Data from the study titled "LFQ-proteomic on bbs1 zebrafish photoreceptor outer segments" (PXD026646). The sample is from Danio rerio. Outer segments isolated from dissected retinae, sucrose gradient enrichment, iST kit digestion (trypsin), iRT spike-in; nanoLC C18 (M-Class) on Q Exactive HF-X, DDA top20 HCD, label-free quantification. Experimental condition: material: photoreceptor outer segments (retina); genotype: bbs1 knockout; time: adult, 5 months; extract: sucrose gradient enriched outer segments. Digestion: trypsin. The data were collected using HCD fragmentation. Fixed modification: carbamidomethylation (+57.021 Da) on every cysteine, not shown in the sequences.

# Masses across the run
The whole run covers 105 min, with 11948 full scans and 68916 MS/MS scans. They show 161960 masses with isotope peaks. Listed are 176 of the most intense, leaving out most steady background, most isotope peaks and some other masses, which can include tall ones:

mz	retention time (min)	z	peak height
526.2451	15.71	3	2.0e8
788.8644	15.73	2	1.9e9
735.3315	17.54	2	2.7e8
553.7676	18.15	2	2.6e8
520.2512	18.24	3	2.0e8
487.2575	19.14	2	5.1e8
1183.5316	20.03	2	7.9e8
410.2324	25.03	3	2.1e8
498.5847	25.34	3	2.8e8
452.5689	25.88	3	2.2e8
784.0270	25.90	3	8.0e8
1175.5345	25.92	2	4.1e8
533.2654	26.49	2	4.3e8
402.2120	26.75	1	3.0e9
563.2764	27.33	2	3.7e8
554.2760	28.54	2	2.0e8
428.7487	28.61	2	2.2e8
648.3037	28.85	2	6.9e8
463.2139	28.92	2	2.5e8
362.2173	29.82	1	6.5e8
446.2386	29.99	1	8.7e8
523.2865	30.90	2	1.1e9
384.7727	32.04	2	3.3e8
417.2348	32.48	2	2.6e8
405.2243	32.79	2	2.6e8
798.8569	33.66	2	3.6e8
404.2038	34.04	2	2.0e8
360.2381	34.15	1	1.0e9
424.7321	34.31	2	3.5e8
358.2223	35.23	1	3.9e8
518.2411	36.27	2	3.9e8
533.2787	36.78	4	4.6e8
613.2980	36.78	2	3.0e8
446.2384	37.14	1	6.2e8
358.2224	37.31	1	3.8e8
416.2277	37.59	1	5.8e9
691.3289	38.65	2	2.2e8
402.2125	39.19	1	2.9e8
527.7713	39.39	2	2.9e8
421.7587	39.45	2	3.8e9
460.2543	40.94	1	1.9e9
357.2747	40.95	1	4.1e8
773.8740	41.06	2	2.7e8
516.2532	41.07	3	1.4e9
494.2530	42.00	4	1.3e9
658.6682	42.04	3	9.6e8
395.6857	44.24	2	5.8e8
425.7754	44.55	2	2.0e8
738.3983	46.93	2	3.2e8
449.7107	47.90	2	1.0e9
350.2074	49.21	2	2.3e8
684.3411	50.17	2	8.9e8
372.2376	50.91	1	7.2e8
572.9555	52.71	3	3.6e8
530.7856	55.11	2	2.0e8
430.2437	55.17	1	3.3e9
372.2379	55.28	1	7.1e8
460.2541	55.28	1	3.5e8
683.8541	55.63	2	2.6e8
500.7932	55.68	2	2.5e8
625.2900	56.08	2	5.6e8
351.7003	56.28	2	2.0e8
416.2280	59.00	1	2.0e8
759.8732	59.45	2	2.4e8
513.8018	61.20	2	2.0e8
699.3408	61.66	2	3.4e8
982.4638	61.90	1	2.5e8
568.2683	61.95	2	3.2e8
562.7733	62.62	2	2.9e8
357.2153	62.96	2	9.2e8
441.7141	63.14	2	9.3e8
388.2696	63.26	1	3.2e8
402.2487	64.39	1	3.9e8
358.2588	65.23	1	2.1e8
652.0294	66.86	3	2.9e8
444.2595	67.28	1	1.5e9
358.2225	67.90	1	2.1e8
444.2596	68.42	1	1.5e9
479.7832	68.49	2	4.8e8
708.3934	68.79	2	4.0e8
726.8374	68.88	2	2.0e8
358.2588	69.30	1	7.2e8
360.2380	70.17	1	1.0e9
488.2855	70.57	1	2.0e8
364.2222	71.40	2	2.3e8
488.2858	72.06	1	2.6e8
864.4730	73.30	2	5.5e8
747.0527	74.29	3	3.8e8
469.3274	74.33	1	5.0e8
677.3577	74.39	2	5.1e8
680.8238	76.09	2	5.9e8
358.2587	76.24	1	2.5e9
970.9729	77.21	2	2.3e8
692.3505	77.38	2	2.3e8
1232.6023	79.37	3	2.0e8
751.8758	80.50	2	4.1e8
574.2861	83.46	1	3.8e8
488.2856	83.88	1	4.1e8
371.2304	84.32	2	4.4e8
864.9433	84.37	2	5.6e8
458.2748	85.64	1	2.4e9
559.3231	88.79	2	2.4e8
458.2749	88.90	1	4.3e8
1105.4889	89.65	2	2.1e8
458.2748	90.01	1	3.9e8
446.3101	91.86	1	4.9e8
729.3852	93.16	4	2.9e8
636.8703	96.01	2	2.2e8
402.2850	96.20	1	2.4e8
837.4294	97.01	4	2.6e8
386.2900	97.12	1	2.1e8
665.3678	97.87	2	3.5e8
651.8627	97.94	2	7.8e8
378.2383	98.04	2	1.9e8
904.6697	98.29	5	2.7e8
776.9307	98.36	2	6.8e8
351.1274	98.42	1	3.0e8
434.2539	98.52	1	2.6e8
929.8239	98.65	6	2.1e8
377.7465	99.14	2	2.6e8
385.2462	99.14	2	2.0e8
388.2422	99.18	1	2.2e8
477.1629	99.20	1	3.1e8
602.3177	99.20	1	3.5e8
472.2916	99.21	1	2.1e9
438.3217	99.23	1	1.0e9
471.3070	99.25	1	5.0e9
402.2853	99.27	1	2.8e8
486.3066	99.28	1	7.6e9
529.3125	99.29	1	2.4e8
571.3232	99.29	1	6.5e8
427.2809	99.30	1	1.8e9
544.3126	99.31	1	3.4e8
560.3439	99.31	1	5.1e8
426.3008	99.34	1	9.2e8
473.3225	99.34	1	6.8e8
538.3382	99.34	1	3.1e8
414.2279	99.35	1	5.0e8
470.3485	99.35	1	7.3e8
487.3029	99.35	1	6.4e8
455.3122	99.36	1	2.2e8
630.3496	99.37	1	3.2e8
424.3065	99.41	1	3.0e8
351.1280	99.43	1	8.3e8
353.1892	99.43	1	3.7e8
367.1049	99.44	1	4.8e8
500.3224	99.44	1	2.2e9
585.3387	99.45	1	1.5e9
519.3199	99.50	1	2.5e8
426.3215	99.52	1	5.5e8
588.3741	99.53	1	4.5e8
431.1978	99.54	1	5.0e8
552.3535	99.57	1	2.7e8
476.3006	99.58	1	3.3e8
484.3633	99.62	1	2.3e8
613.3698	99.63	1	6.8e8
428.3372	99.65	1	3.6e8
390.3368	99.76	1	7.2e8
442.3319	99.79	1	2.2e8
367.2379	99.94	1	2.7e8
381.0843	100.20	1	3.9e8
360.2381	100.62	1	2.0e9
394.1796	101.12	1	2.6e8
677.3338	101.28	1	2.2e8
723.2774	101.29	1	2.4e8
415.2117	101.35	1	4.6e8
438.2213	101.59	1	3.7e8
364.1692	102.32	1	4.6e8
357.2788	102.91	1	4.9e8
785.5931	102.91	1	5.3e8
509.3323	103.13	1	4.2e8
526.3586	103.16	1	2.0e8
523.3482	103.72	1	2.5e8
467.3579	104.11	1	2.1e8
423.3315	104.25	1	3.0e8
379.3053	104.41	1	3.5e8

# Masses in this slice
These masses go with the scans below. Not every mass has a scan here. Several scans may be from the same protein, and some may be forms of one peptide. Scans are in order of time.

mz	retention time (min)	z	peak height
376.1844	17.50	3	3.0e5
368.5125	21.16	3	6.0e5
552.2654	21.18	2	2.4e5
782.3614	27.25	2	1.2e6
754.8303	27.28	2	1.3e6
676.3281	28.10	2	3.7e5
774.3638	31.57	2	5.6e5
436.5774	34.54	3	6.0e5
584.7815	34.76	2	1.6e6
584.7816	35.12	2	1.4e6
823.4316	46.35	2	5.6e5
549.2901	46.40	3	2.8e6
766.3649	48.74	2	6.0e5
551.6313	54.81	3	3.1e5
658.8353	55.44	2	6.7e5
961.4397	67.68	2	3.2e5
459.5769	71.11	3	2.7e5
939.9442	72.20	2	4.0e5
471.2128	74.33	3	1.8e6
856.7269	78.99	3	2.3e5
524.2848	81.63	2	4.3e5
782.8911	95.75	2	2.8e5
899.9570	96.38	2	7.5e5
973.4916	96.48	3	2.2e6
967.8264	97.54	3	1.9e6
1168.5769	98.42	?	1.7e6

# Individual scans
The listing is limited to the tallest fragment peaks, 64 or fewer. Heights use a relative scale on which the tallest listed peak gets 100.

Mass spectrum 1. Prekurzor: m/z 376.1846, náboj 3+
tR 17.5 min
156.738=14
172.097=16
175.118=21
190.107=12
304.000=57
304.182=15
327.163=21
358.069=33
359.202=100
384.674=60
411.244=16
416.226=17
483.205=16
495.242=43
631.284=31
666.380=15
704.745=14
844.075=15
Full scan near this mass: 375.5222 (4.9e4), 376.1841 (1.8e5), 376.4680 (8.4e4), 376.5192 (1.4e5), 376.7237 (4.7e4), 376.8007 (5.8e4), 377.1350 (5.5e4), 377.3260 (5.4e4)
Putative peptide: HFRPDDPSR (very strong, 99%)
Assignments: 175.118 y1+; 327.163 b5++; 359.202 y3+; 384.674 b6++; 495.242 y8++

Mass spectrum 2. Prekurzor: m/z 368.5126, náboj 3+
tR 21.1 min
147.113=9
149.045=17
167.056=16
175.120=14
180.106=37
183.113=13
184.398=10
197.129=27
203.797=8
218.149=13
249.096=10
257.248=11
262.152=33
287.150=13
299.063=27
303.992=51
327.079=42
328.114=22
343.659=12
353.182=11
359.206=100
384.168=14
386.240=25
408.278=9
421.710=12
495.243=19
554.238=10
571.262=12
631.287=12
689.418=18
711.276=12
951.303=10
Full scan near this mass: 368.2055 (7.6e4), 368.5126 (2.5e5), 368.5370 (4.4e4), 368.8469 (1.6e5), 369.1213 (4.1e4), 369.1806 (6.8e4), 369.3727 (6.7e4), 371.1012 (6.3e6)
Putative peptide: NFRPDDPSR (very strong, 99%)
Assignments: 175.120 y1+; 180.106 y3++; 262.152 y2+; 328.114 internal PDD; 343.659 y6++; 359.206 y3+; 421.710 y7++; 495.243 y8++

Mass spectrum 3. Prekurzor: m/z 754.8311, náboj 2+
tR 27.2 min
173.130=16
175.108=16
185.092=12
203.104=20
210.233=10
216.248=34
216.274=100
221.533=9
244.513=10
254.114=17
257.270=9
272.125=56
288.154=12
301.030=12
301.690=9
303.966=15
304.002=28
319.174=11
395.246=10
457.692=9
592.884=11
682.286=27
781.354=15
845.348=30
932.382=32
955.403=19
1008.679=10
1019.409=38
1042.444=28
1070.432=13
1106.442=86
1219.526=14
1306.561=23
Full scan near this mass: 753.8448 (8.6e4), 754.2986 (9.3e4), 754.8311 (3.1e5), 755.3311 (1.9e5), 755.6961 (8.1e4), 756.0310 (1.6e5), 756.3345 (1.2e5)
Putative peptide: TTSLSSSYSM[Oxidation]EGSR (very strong, 99%)
Assignments: 175.108 a2+; 185.092 b2-H2O+; 203.104 b2+; 272.125 b3-H2O+; 288.154 internal SLS; 319.174 y3+; 457.692 y8-H2O++; 682.286 y6+; 781.354 y7-CH4SO+; 845.348 y7+; 932.382 y8+; 1019.409 y9+; 1042.444 y10-CH4SO+; 1106.442 y10+; 1219.526 y11+; 1306.561 y12+

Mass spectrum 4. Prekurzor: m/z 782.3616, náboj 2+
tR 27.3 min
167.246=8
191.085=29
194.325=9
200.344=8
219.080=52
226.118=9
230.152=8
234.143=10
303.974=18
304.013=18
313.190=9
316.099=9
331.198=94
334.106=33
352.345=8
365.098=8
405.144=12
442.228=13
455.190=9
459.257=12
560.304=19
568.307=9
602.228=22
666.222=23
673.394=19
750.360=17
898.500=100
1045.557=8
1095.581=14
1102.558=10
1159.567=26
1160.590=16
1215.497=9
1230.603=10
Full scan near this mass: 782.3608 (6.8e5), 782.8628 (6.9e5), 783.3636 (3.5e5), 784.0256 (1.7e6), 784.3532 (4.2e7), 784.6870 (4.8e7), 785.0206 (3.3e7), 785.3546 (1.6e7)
Putative peptide: M[Oxidation]ADAGGM[Oxidation]PQLTQPSK (very strong, 99%)
Assignments: 191.085 a2+; 219.080 b2+; 226.118 internal PQ; 234.143 y2+; 313.190 y3-H2O+; 316.099 b3-H2O+; 331.198 y3+; 334.106 b3+; 405.144 b4+; 442.228 y4-NH3+; 455.190 b6-CH4SO+; 459.257 y4+; 560.304 y5+; 568.307 internal PQLTQ; 602.228 b7-CH4SO+; 666.222 b7+; 673.394 y6+; 750.360 parent-CH4SO++; 898.500 y8+; 1095.581 y11-CH4SO+; 1102.558 y10+; 1159.567 y11+; 1230.603 y12+

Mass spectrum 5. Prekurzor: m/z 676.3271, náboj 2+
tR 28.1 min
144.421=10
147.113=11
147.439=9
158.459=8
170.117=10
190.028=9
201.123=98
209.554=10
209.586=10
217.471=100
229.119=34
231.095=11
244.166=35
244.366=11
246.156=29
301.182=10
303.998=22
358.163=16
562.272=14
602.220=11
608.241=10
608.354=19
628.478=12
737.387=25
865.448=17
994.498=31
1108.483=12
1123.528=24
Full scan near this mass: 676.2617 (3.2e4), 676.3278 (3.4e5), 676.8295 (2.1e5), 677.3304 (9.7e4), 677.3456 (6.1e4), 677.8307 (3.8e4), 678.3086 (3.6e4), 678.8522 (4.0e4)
Putative peptide: DIEEQELNHPK (very strong, 99%)
Assignments: 147.113 y1+; 201.123 a2+; 229.119 b2+; 244.166 y2+; 358.163 b3+; 562.272 y9++; 608.354 y5+; 737.387 y6+; 865.448 y7+; 994.498 y8+; 1108.483 b9+; 1123.528 y9+

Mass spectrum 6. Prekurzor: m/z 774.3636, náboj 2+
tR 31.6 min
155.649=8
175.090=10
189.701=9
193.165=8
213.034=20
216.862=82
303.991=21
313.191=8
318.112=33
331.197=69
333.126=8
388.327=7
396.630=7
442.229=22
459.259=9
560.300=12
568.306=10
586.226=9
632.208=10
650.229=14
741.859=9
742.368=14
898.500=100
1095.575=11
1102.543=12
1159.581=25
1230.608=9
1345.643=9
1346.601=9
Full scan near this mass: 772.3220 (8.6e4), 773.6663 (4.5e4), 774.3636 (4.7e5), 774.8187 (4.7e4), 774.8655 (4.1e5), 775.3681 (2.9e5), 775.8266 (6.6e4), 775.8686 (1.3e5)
Compared with scan 4, the neutral mass is about 16.00 Da lighter. Shared peaks include scan 4's y3+, y4+, y5+, y8+, y10+, y11+ and y12+. Moved by the same mass: that scan's b3+ to 318.112, b7+ to 650.229.
Putative peptide: MADAGGM[Oxidation]PQLTQPSK (very strong, 99%)
Assignments: 175.090 a2+; 313.191 y3-H2O+; 318.112 b3+; 331.197 y3+; 442.229 y4-NH3+; 459.259 y4+; 560.300 y5+; 568.306 internal PQLTQ; 586.226 b7-CH4SO+; 632.208 b7-H2O+; 650.229 b7+; 742.368 parent-CH4SO++; 898.500 y8+; 1095.575 y11-CH4SO+; 1102.543 y10+; 1159.581 y11+; 1230.608 y12+; 1345.643 y13+

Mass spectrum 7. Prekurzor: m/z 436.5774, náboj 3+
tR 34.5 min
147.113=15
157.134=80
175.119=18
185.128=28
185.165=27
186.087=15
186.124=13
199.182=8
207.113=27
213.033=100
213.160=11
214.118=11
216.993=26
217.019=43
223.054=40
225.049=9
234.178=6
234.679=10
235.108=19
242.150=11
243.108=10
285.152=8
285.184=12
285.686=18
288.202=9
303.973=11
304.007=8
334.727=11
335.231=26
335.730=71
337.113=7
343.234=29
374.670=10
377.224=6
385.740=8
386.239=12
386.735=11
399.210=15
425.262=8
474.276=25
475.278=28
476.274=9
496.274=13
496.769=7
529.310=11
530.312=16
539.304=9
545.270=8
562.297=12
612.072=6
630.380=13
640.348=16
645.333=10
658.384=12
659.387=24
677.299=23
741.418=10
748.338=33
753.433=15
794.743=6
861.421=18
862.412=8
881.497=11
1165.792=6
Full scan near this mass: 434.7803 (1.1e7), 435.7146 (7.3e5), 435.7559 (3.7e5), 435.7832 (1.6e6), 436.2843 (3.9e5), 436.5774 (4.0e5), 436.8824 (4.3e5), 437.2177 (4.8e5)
Putative peptide: ALNQQLTNHIR (very strong, 99%)
Assignments: 157.134 a2+; 175.119 y1+; 185.128 b2+; 288.202 y2+; 377.224 y6++; 425.262 y3+; 496.274 y8-H2O++; 496.769 y8-NH3++; 539.304 y4+; 562.297 y9++; 640.348 y5+; 753.433 y6+; 881.497 y7+

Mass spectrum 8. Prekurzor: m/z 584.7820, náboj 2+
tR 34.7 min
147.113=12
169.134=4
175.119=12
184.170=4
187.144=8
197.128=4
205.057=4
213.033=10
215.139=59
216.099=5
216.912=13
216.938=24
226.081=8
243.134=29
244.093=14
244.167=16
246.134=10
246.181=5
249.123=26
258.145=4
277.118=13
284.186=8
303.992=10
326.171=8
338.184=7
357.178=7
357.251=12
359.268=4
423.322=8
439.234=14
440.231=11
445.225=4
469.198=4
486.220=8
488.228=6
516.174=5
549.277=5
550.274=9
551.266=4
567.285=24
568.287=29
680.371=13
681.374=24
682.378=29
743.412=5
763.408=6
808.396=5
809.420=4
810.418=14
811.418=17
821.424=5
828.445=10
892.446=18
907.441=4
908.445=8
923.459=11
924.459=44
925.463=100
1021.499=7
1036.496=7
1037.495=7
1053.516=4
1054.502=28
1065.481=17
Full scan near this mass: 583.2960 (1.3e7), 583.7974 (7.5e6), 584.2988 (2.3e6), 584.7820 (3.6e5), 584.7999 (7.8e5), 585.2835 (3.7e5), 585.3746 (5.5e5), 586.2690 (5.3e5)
Putative peptide: FEEM[Oxidation]QEIVK (strong, 90%)
Assignments: 147.113 y1+; 246.181 y2+; 249.123 a2+; 277.118 b2+; 359.268 y3+; 763.408 y6+; 828.445 y7-CH4SO+; 892.446 y7+; 1021.499 y8+

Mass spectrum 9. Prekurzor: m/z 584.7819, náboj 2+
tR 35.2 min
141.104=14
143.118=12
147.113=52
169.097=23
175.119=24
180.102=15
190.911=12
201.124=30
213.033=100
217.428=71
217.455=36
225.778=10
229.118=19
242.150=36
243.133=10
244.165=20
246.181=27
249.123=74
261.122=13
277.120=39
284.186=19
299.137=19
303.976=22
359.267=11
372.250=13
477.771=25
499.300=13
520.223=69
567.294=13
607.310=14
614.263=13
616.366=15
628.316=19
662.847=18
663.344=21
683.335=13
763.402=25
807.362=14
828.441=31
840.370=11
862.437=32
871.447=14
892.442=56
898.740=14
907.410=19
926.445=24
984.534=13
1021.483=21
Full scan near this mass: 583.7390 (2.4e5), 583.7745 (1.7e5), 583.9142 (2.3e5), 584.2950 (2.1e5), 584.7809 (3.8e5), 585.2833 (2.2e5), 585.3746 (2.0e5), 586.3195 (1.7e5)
The same precursor as scan 8. Recurring here: scan 8's b2+, y1+, y2+, y3+, y6+, y7+ and y8+.
Putative peptide: FEEM[Oxidation]QEIVK (very strong, 99%)
Assignments: 147.113 y1+; 246.181 y2+; 249.123 a2+; 277.120 b2+; 359.267 y3+; 616.366 y5+; 763.402 y6+; 828.441 y7-CH4SO+; 892.442 y7+; 1021.483 y8+

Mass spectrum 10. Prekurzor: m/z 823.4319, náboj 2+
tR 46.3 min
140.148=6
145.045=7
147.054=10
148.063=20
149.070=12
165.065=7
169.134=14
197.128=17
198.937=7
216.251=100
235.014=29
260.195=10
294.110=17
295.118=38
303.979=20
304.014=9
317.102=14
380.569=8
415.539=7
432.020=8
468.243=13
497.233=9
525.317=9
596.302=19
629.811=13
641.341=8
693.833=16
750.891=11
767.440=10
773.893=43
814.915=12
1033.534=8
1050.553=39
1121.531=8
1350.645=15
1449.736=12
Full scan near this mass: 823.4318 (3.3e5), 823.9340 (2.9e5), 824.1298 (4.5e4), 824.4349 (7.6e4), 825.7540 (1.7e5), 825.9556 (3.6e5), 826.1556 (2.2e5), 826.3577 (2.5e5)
Putative peptide: VPVGDQPADIEHQIK (very strong, 99%)
Assignments: 169.134 a2+; 197.128 b2+; 260.195 y2+; 468.243 b5+; 497.233 internal PVGDQ; 525.317 y4+; 596.302 b6+; 629.811 b12++; 693.833 b13++; 767.440 y6+; 773.893 y14++; 814.915 parent-NH3++; 1033.534 y9-NH3+; 1050.553 y9+; 1121.531 b11+; 1350.645 y12+; 1449.736 y13+

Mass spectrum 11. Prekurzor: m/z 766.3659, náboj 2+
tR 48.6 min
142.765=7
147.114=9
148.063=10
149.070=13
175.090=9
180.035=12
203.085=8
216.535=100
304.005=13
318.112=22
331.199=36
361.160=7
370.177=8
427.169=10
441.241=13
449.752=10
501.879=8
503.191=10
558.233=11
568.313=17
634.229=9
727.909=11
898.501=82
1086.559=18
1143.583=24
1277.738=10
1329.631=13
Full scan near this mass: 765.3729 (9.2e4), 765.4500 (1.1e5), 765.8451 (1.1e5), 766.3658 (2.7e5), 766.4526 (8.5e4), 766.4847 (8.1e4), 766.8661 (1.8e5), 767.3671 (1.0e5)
Compared with scan 6, this peptide measures about 16.00 Da lighter. Recurring here: scan 6's b3+, y3+ and y8+. Moved by the same mass: that scan's b7+ to 634.229, y10+ to 1086.559, y11+ to 1143.583, y13+ to 1329.631.
Putative peptide: MADAGGMPQLTQPSK (very strong, 99%)
Assignments: 147.114 y1+; 175.090 a2+; 203.085 b2+; 318.112 b3+; 331.199 y3+; 441.241 y4-H2O+; 449.752 y8++; 503.191 b6+; 568.313 internal PQLTQ; 634.229 b7+; 898.501 y8+; 1086.559 y10+; 1143.583 y11+; 1329.631 y13+

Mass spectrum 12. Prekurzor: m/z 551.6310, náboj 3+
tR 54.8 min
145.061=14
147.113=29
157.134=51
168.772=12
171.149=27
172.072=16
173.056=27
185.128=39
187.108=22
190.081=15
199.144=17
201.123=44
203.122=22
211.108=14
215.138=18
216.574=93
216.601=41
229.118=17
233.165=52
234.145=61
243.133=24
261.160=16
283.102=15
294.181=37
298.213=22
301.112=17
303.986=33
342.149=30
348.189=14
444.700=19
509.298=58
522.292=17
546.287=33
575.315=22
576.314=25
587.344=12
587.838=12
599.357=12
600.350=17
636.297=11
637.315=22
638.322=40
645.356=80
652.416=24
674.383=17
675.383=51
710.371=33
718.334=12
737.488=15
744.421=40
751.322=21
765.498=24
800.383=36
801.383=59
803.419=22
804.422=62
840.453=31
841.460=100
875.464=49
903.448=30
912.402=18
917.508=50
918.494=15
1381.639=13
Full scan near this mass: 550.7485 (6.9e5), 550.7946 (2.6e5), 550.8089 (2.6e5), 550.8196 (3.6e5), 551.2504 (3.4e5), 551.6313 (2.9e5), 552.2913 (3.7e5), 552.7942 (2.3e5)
Putative peptide: RPAILTIHDVGMDSK (very strong, 99%)
Assignments: 147.113 y1+; 234.145 y2+; 444.700 y8++; 509.298 b9++; 587.344 b11++; 636.297 y6+; 652.416 b6+; 710.371 b13++; 751.322 y7+; 765.498 b7+
Likely also present: DGQYDLDFK (2+, m/z 550.75): 173.056 b2+; 294.181 y2+; 301.112 b3+; 522.292 y4+; 637.315 y5+; 800.383 y6+

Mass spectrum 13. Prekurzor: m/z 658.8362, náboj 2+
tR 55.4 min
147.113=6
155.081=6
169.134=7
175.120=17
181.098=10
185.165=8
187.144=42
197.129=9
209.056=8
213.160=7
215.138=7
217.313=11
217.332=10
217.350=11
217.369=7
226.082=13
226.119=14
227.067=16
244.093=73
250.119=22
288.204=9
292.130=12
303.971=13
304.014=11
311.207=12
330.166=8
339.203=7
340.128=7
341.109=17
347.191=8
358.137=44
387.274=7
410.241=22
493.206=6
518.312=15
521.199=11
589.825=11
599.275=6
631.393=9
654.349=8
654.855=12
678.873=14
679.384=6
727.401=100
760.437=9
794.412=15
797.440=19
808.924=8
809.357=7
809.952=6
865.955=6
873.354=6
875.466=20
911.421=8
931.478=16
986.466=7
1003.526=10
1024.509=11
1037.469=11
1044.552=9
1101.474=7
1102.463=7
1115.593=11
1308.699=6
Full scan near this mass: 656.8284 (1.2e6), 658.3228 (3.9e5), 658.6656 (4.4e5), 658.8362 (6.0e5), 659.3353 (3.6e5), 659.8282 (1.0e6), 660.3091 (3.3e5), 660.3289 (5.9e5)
Putative peptide: AAGNQDEIMVIR (strong, 90%)
Assignments: 175.120 y1+; 288.204 y2+; 387.274 y3+; 518.312 y4+; 631.393 y5+; 760.437 y6+; 875.466 y7+; 1003.526 y8+
Likely also present: DQNYPGAIAIHHPNVAEK (3+, m/z 658.67): 147.113 y1+; 244.093 b2+; 347.191 y3+; 358.137 b3+; 521.199 b4+; 794.412 y7+; 931.478 y8+; 1115.593 y10+

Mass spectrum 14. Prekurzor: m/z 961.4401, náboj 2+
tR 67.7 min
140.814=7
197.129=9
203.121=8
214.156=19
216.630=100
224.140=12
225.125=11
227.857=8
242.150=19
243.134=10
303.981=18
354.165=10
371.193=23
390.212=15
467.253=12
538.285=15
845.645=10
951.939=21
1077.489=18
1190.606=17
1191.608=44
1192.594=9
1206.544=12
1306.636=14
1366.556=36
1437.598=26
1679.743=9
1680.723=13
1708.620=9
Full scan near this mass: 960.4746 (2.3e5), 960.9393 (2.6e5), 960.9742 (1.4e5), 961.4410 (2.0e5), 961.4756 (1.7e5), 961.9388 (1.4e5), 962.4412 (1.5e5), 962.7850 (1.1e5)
Putative peptide: QLELACESQEEVDGWK as its M+1 isotope (strong, 90%)
Assignments: 214.156 a2+; 224.140 b2-H2O+; 225.125 b2-NH3+; 242.150 b2+; 243.134 internal LE; 354.165 b3-NH3+; 371.193 b3+; 390.212 y3+; 467.253 b4-NH3+; 538.285 b5-NH3+; 951.939 parent-H2O++; 1077.489 y9+; 1206.544 y10+; 1366.556 y11+; 1437.598 y12+; 1679.743 y14+

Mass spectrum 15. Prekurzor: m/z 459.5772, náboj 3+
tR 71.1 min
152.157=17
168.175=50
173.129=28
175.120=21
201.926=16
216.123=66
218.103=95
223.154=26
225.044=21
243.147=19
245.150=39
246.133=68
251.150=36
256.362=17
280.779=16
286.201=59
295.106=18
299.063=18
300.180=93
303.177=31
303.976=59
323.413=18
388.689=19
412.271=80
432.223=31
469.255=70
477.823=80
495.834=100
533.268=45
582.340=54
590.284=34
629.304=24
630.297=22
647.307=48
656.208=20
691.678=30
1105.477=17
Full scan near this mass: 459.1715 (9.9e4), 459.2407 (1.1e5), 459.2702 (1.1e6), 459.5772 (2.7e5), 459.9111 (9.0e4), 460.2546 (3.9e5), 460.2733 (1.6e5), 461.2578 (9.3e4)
Putative peptide: HIFAIFNTEQR as its M+1 isotope (weak, 50%); else HIFALFNTEQR as its M+1 isotope (weak, 50%)
The sequence fits with Ile and with Leu.
Assignments, assuming the first: 175.120 y1+; 223.154 a2+; 251.150 b2+; 303.177 y2+; 388.689 y6-H2O++; 432.223 y3+; 469.255 b4+; 533.268 y4+; 582.340 b5+; 629.304 y5-H2O+; 647.307 y5+

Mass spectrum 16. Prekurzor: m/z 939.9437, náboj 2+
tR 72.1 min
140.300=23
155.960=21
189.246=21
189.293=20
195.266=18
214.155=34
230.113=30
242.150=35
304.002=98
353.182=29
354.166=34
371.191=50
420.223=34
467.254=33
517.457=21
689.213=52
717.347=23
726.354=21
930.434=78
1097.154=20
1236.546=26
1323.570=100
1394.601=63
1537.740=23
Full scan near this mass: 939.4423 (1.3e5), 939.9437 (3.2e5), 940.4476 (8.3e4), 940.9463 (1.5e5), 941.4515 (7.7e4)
Putative peptide: QLELASDTQEEVDSWK as its M+1 isotope (strong, 90%)
Assignments: 214.155 a2+; 230.113 internal TQ; 242.150 b2+; 353.182 b3-H2O+; 354.166 b3-NH3+; 371.191 b3+; 420.223 y3+; 467.254 b4-NH3+; 930.434 parent-H2O++; 1236.546 y10+; 1323.570 y11+; 1394.601 y12+

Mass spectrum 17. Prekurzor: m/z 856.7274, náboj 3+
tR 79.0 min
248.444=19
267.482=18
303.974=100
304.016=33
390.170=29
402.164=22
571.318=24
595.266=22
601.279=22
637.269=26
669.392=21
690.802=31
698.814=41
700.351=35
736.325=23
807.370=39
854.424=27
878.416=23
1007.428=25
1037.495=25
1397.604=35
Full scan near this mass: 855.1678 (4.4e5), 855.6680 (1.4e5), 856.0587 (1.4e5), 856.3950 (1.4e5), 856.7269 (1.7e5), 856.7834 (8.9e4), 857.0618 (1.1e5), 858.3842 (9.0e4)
Putative peptide: CPVMLVVGDQAPYEEAAVECNSK as its M+2 isotope (strong, 90%)
Assignments: 601.279 b5+; 637.269 y5+; 698.814 y12++; 700.351 b6+; 736.325 y6+; 807.370 y7+; 878.416 y8+; 1007.428 y9+

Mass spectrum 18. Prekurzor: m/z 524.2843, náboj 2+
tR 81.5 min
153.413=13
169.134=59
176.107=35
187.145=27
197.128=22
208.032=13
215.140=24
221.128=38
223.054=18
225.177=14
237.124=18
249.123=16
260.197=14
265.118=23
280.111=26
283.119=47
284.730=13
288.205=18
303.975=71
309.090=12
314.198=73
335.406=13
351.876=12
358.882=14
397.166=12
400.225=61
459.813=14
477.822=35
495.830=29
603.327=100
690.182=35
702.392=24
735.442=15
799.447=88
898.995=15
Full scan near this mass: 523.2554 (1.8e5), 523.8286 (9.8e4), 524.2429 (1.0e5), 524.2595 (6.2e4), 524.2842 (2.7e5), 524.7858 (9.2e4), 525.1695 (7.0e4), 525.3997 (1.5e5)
Putative peptide: FTPVWELR (very strong, 98%)
Assignments: 221.128 a2+; 249.123 b2+; 288.205 y2+; 400.225 y6++; 603.327 y4+; 702.392 y5+; 799.447 y6+

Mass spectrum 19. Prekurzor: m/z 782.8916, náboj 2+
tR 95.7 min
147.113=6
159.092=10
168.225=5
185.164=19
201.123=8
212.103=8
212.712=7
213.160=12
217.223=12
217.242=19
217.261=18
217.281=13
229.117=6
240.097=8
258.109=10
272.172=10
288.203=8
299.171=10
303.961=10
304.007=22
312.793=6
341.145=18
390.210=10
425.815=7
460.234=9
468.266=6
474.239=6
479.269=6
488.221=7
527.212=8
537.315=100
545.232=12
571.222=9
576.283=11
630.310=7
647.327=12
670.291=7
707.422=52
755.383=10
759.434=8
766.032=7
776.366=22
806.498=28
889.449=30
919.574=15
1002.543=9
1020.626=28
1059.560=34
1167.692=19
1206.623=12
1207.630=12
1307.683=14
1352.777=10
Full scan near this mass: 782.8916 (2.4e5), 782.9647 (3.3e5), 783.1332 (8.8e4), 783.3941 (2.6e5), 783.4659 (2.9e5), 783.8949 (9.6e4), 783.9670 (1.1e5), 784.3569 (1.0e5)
Putative peptide: EQTFGLLEAWSQR (very strong, 99%)
Assignments: 159.092 Imm-W; 240.097 b2-H2O+; 258.109 b2+; 341.145 b3-H2O+; 390.210 y3+; 488.221 b4-H2O+; 545.232 b5-H2O+; 576.283 y4+; 630.310 y5-NH3+; 647.327 y5+; 776.366 y6+; 889.449 y7+; 1002.543 y8+; 1059.560 y9+; 1206.623 y10+; 1207.630 y10+ 13C; 1307.683 y11+

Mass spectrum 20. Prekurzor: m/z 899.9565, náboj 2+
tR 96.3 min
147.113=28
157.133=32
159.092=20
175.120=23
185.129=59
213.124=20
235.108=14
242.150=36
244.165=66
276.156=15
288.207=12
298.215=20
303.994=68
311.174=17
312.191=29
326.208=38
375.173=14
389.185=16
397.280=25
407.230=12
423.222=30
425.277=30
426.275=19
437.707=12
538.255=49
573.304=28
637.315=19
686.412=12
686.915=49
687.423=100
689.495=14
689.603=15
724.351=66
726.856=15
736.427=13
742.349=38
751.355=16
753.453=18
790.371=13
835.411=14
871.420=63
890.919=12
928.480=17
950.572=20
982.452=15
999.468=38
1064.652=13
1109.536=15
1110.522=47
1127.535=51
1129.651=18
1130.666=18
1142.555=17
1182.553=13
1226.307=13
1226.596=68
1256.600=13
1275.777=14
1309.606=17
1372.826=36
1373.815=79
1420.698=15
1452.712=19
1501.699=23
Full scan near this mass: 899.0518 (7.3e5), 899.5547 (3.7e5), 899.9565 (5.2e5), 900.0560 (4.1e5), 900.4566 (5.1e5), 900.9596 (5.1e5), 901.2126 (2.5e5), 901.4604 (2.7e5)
Putative peptide: ALLQM[Oxidation]VQQFSVDFEK (very strong, 99%)
Assignments: 147.113 y1+; 157.133 a2+; 185.129 b2+; 235.108 internal FS; 242.150 internal LQ; 276.156 y2+; 298.215 b3+; 375.173 internal QM[Oxidation]V; 389.185 internal LQM[Oxidation]; 423.222 y3+; 426.275 b4+; 538.255 y4+; 573.304 b5+; 637.315 y5+; 724.351 y6+; 742.349 y12-H2O++; 751.355 y12++; 871.420 y7+; 928.480 b8+; 982.452 y8-NH3+; 999.468 y8+; 1109.536 y9-H2O+; 1110.522 y9-NH3+; 1127.535 y9+; 1226.596 y10+; 1501.699 y12+

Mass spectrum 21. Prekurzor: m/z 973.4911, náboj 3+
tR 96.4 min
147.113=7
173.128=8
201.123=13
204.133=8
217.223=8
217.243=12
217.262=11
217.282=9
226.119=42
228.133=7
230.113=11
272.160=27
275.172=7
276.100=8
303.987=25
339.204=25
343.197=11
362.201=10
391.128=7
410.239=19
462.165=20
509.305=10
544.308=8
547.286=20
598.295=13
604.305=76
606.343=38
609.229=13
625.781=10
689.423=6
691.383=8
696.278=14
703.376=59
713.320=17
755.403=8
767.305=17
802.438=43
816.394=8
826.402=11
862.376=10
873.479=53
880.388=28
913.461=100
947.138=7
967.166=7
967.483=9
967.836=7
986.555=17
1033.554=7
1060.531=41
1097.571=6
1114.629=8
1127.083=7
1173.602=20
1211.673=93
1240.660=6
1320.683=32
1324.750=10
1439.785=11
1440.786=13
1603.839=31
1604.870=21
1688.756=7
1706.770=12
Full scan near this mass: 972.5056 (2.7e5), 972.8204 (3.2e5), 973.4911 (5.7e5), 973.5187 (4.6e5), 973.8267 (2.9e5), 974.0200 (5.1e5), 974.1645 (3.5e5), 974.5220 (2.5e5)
Putative peptide: M[Oxidation]QDAFSAIGQNANLDLPQIAVVGGQSAGK as its M+2 isotope (strong, 95%)
Assignments: 147.113 y1+; 204.133 y2+; 226.119 internal PQ; 228.133 internal NL; 272.160 internal SAI; 275.172 y3+; 276.100 b2+; 339.204 internal LPQ; 362.201 y4+; 391.128 b3+; 410.239 internal PQIA; 462.165 b4+; 509.305 internal PQIAV; 547.286 y6+; 604.305 y7+; 606.343 y13++; 609.229 b5+; 696.278 b6+; 703.376 y8+; 767.305 b7+; 802.438 y9+; 816.394 b8-CH4SO+; 862.376 b8-H2O+; 873.479 y10+; 880.388 b8+; 967.166 parent-NH3+++; 986.555 y11+; 1114.629 y12+; 1211.673 y13+; 1324.750 y14+; 1439.785 y15+; 1440.786 y15+ 13C; 1688.756 b16-NH3+

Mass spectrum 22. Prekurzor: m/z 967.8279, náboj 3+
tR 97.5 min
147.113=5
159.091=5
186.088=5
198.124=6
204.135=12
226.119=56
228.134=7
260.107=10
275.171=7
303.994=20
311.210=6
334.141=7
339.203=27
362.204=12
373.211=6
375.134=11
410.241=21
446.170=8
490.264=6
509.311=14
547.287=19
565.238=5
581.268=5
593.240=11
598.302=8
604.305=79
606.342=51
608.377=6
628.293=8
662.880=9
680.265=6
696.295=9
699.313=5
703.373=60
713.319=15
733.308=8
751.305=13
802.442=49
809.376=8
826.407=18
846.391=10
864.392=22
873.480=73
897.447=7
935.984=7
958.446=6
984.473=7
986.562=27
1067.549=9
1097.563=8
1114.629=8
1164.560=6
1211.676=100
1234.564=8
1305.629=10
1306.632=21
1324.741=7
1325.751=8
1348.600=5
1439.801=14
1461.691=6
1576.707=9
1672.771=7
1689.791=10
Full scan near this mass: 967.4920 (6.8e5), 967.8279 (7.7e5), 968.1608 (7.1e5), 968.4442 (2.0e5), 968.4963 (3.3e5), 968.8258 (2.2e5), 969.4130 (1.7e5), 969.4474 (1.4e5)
Putative peptide: MQDAFSAIGQNANLDLPQIAVVGGQSAGK as its M+1 isotope (very strong, 99%)
Assignments: 147.113 y1+; 186.088 internal GQ; 198.124 internal PQ-CO; 204.135 y2+; 226.119 internal PQ; 228.134 internal NL; 260.107 b2+; 275.171 y3+; 334.141 internal DAF; 339.203 internal LPQ; 362.204 y4+; 375.134 b3+; 410.241 internal PQIA; 446.170 b4+; 490.264 y5+; 509.311 internal PQIAV; 547.287 y6+; 593.240 b5+; 604.305 y7+; 606.342 y13++; 608.377 internal PQIAVV; 662.880 y14++; 680.265 b6+; 703.373 y8+; 733.308 b7-H2O+; 751.305 b7+; 802.442 y9+; 846.391 b8-H2O+; 864.392 b8+; 873.480 y10+; 986.562 y11+; 1114.629 y12+; 1211.676 y13+; 1234.564 b12+; 1324.741 y14+; 1325.751 y14+ 13C; 1348.600 b13+; 1439.801 y15+; 1461.691 b14+; 1576.707 b15+; 1672.771 b16-NH3+; 1689.791 b16+

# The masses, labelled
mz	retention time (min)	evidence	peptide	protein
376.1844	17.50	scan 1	HFRPDDPSR	a variant or close relative of dnm1a
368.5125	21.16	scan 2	NFRPDDPSR	dnm1a
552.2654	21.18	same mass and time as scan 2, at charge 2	NFRPDDPSR	dnm1a
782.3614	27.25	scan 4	M[Oxidation]ADAGGM[Oxidation]PQLTQPSK	ndrg2
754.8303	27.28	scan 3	TTSLSSSYSM[Oxidation]EGSR	ndrg2
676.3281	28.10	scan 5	DIEEQELNHPK	fas
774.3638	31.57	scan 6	MADAGGM[Oxidation]PQLTQPSK	ndrg2
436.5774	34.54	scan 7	ALNQQLTNHIR	a variant or close relative of dnm1a
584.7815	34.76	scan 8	FEEM[Oxidation]QEIVK	ndrg2
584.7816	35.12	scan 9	FEEM[Oxidation]QEIVK	ndrg2
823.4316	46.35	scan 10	VPVGDQPADIEHQIK	dnm1a
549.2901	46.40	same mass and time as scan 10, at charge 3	VPVGDQPADIEHQIK	dnm1a
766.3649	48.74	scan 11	MADAGGMPQLTQPSK	ndrg2
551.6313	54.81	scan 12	RPAILTIHDVGMDSK	ndrg2
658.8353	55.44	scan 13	AAGNQDEIMVIR	dnm1a
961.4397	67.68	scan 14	QLELACESQEEVDGWK as its M+1 isotope	dnm1a
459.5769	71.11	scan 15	HIFAIFNTEQR as its M+1 isotope (I or L uncertain)	dnm1a
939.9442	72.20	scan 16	QLELASDTQEEVDSWK as its M+1 isotope	a variant or close relative of dnm1a
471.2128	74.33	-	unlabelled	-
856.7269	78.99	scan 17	CPVMLVVGDQAPYEEAAVECNSK as its M+2 isotope	ndrg2
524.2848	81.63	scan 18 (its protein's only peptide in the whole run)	FTPVWELR	Synaptic plasticity regulator PANTS (Q0P3X7) (rests on one peptide)
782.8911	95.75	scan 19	EQTFGLLEAWSQR	fas
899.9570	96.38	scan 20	ALLQM[Oxidation]VQQFSVDFEK	dnm1a
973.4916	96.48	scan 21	M[Oxidation]QDAFSAIGQNANLDLPQIAVVGGQSAGK as its M+2 isotope	dnm1a
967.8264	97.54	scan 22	MQDAFSAIGQNANLDLPQIAVVGGQSAGK as its M+1 isotope	dnm1a
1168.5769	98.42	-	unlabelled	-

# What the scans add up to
- Scans 1, 2, 7, 10, 13, 14, 15, 16, 20, 21 and 22: 10 peptides of dynamin GTPase (dnm1a, A0A8M9Q2T8) or of its close relatives.
- Scans 3, 4, 6, 8, 9, 11, 12 and 17: 5 peptides of Protein NDRG2 (ndrg2, Q5PR98). These scans cover residues 62-76, 85-93, 253-275, 286-300 and 328-341 of its 368 residues.
- Scans 5 and 19: 2 peptides of Tumor necrosis factor receptor superfamily member 6 (fas, A0ACD6B665). These scans cover residues 232-242 and 246-258 of its 294 residues.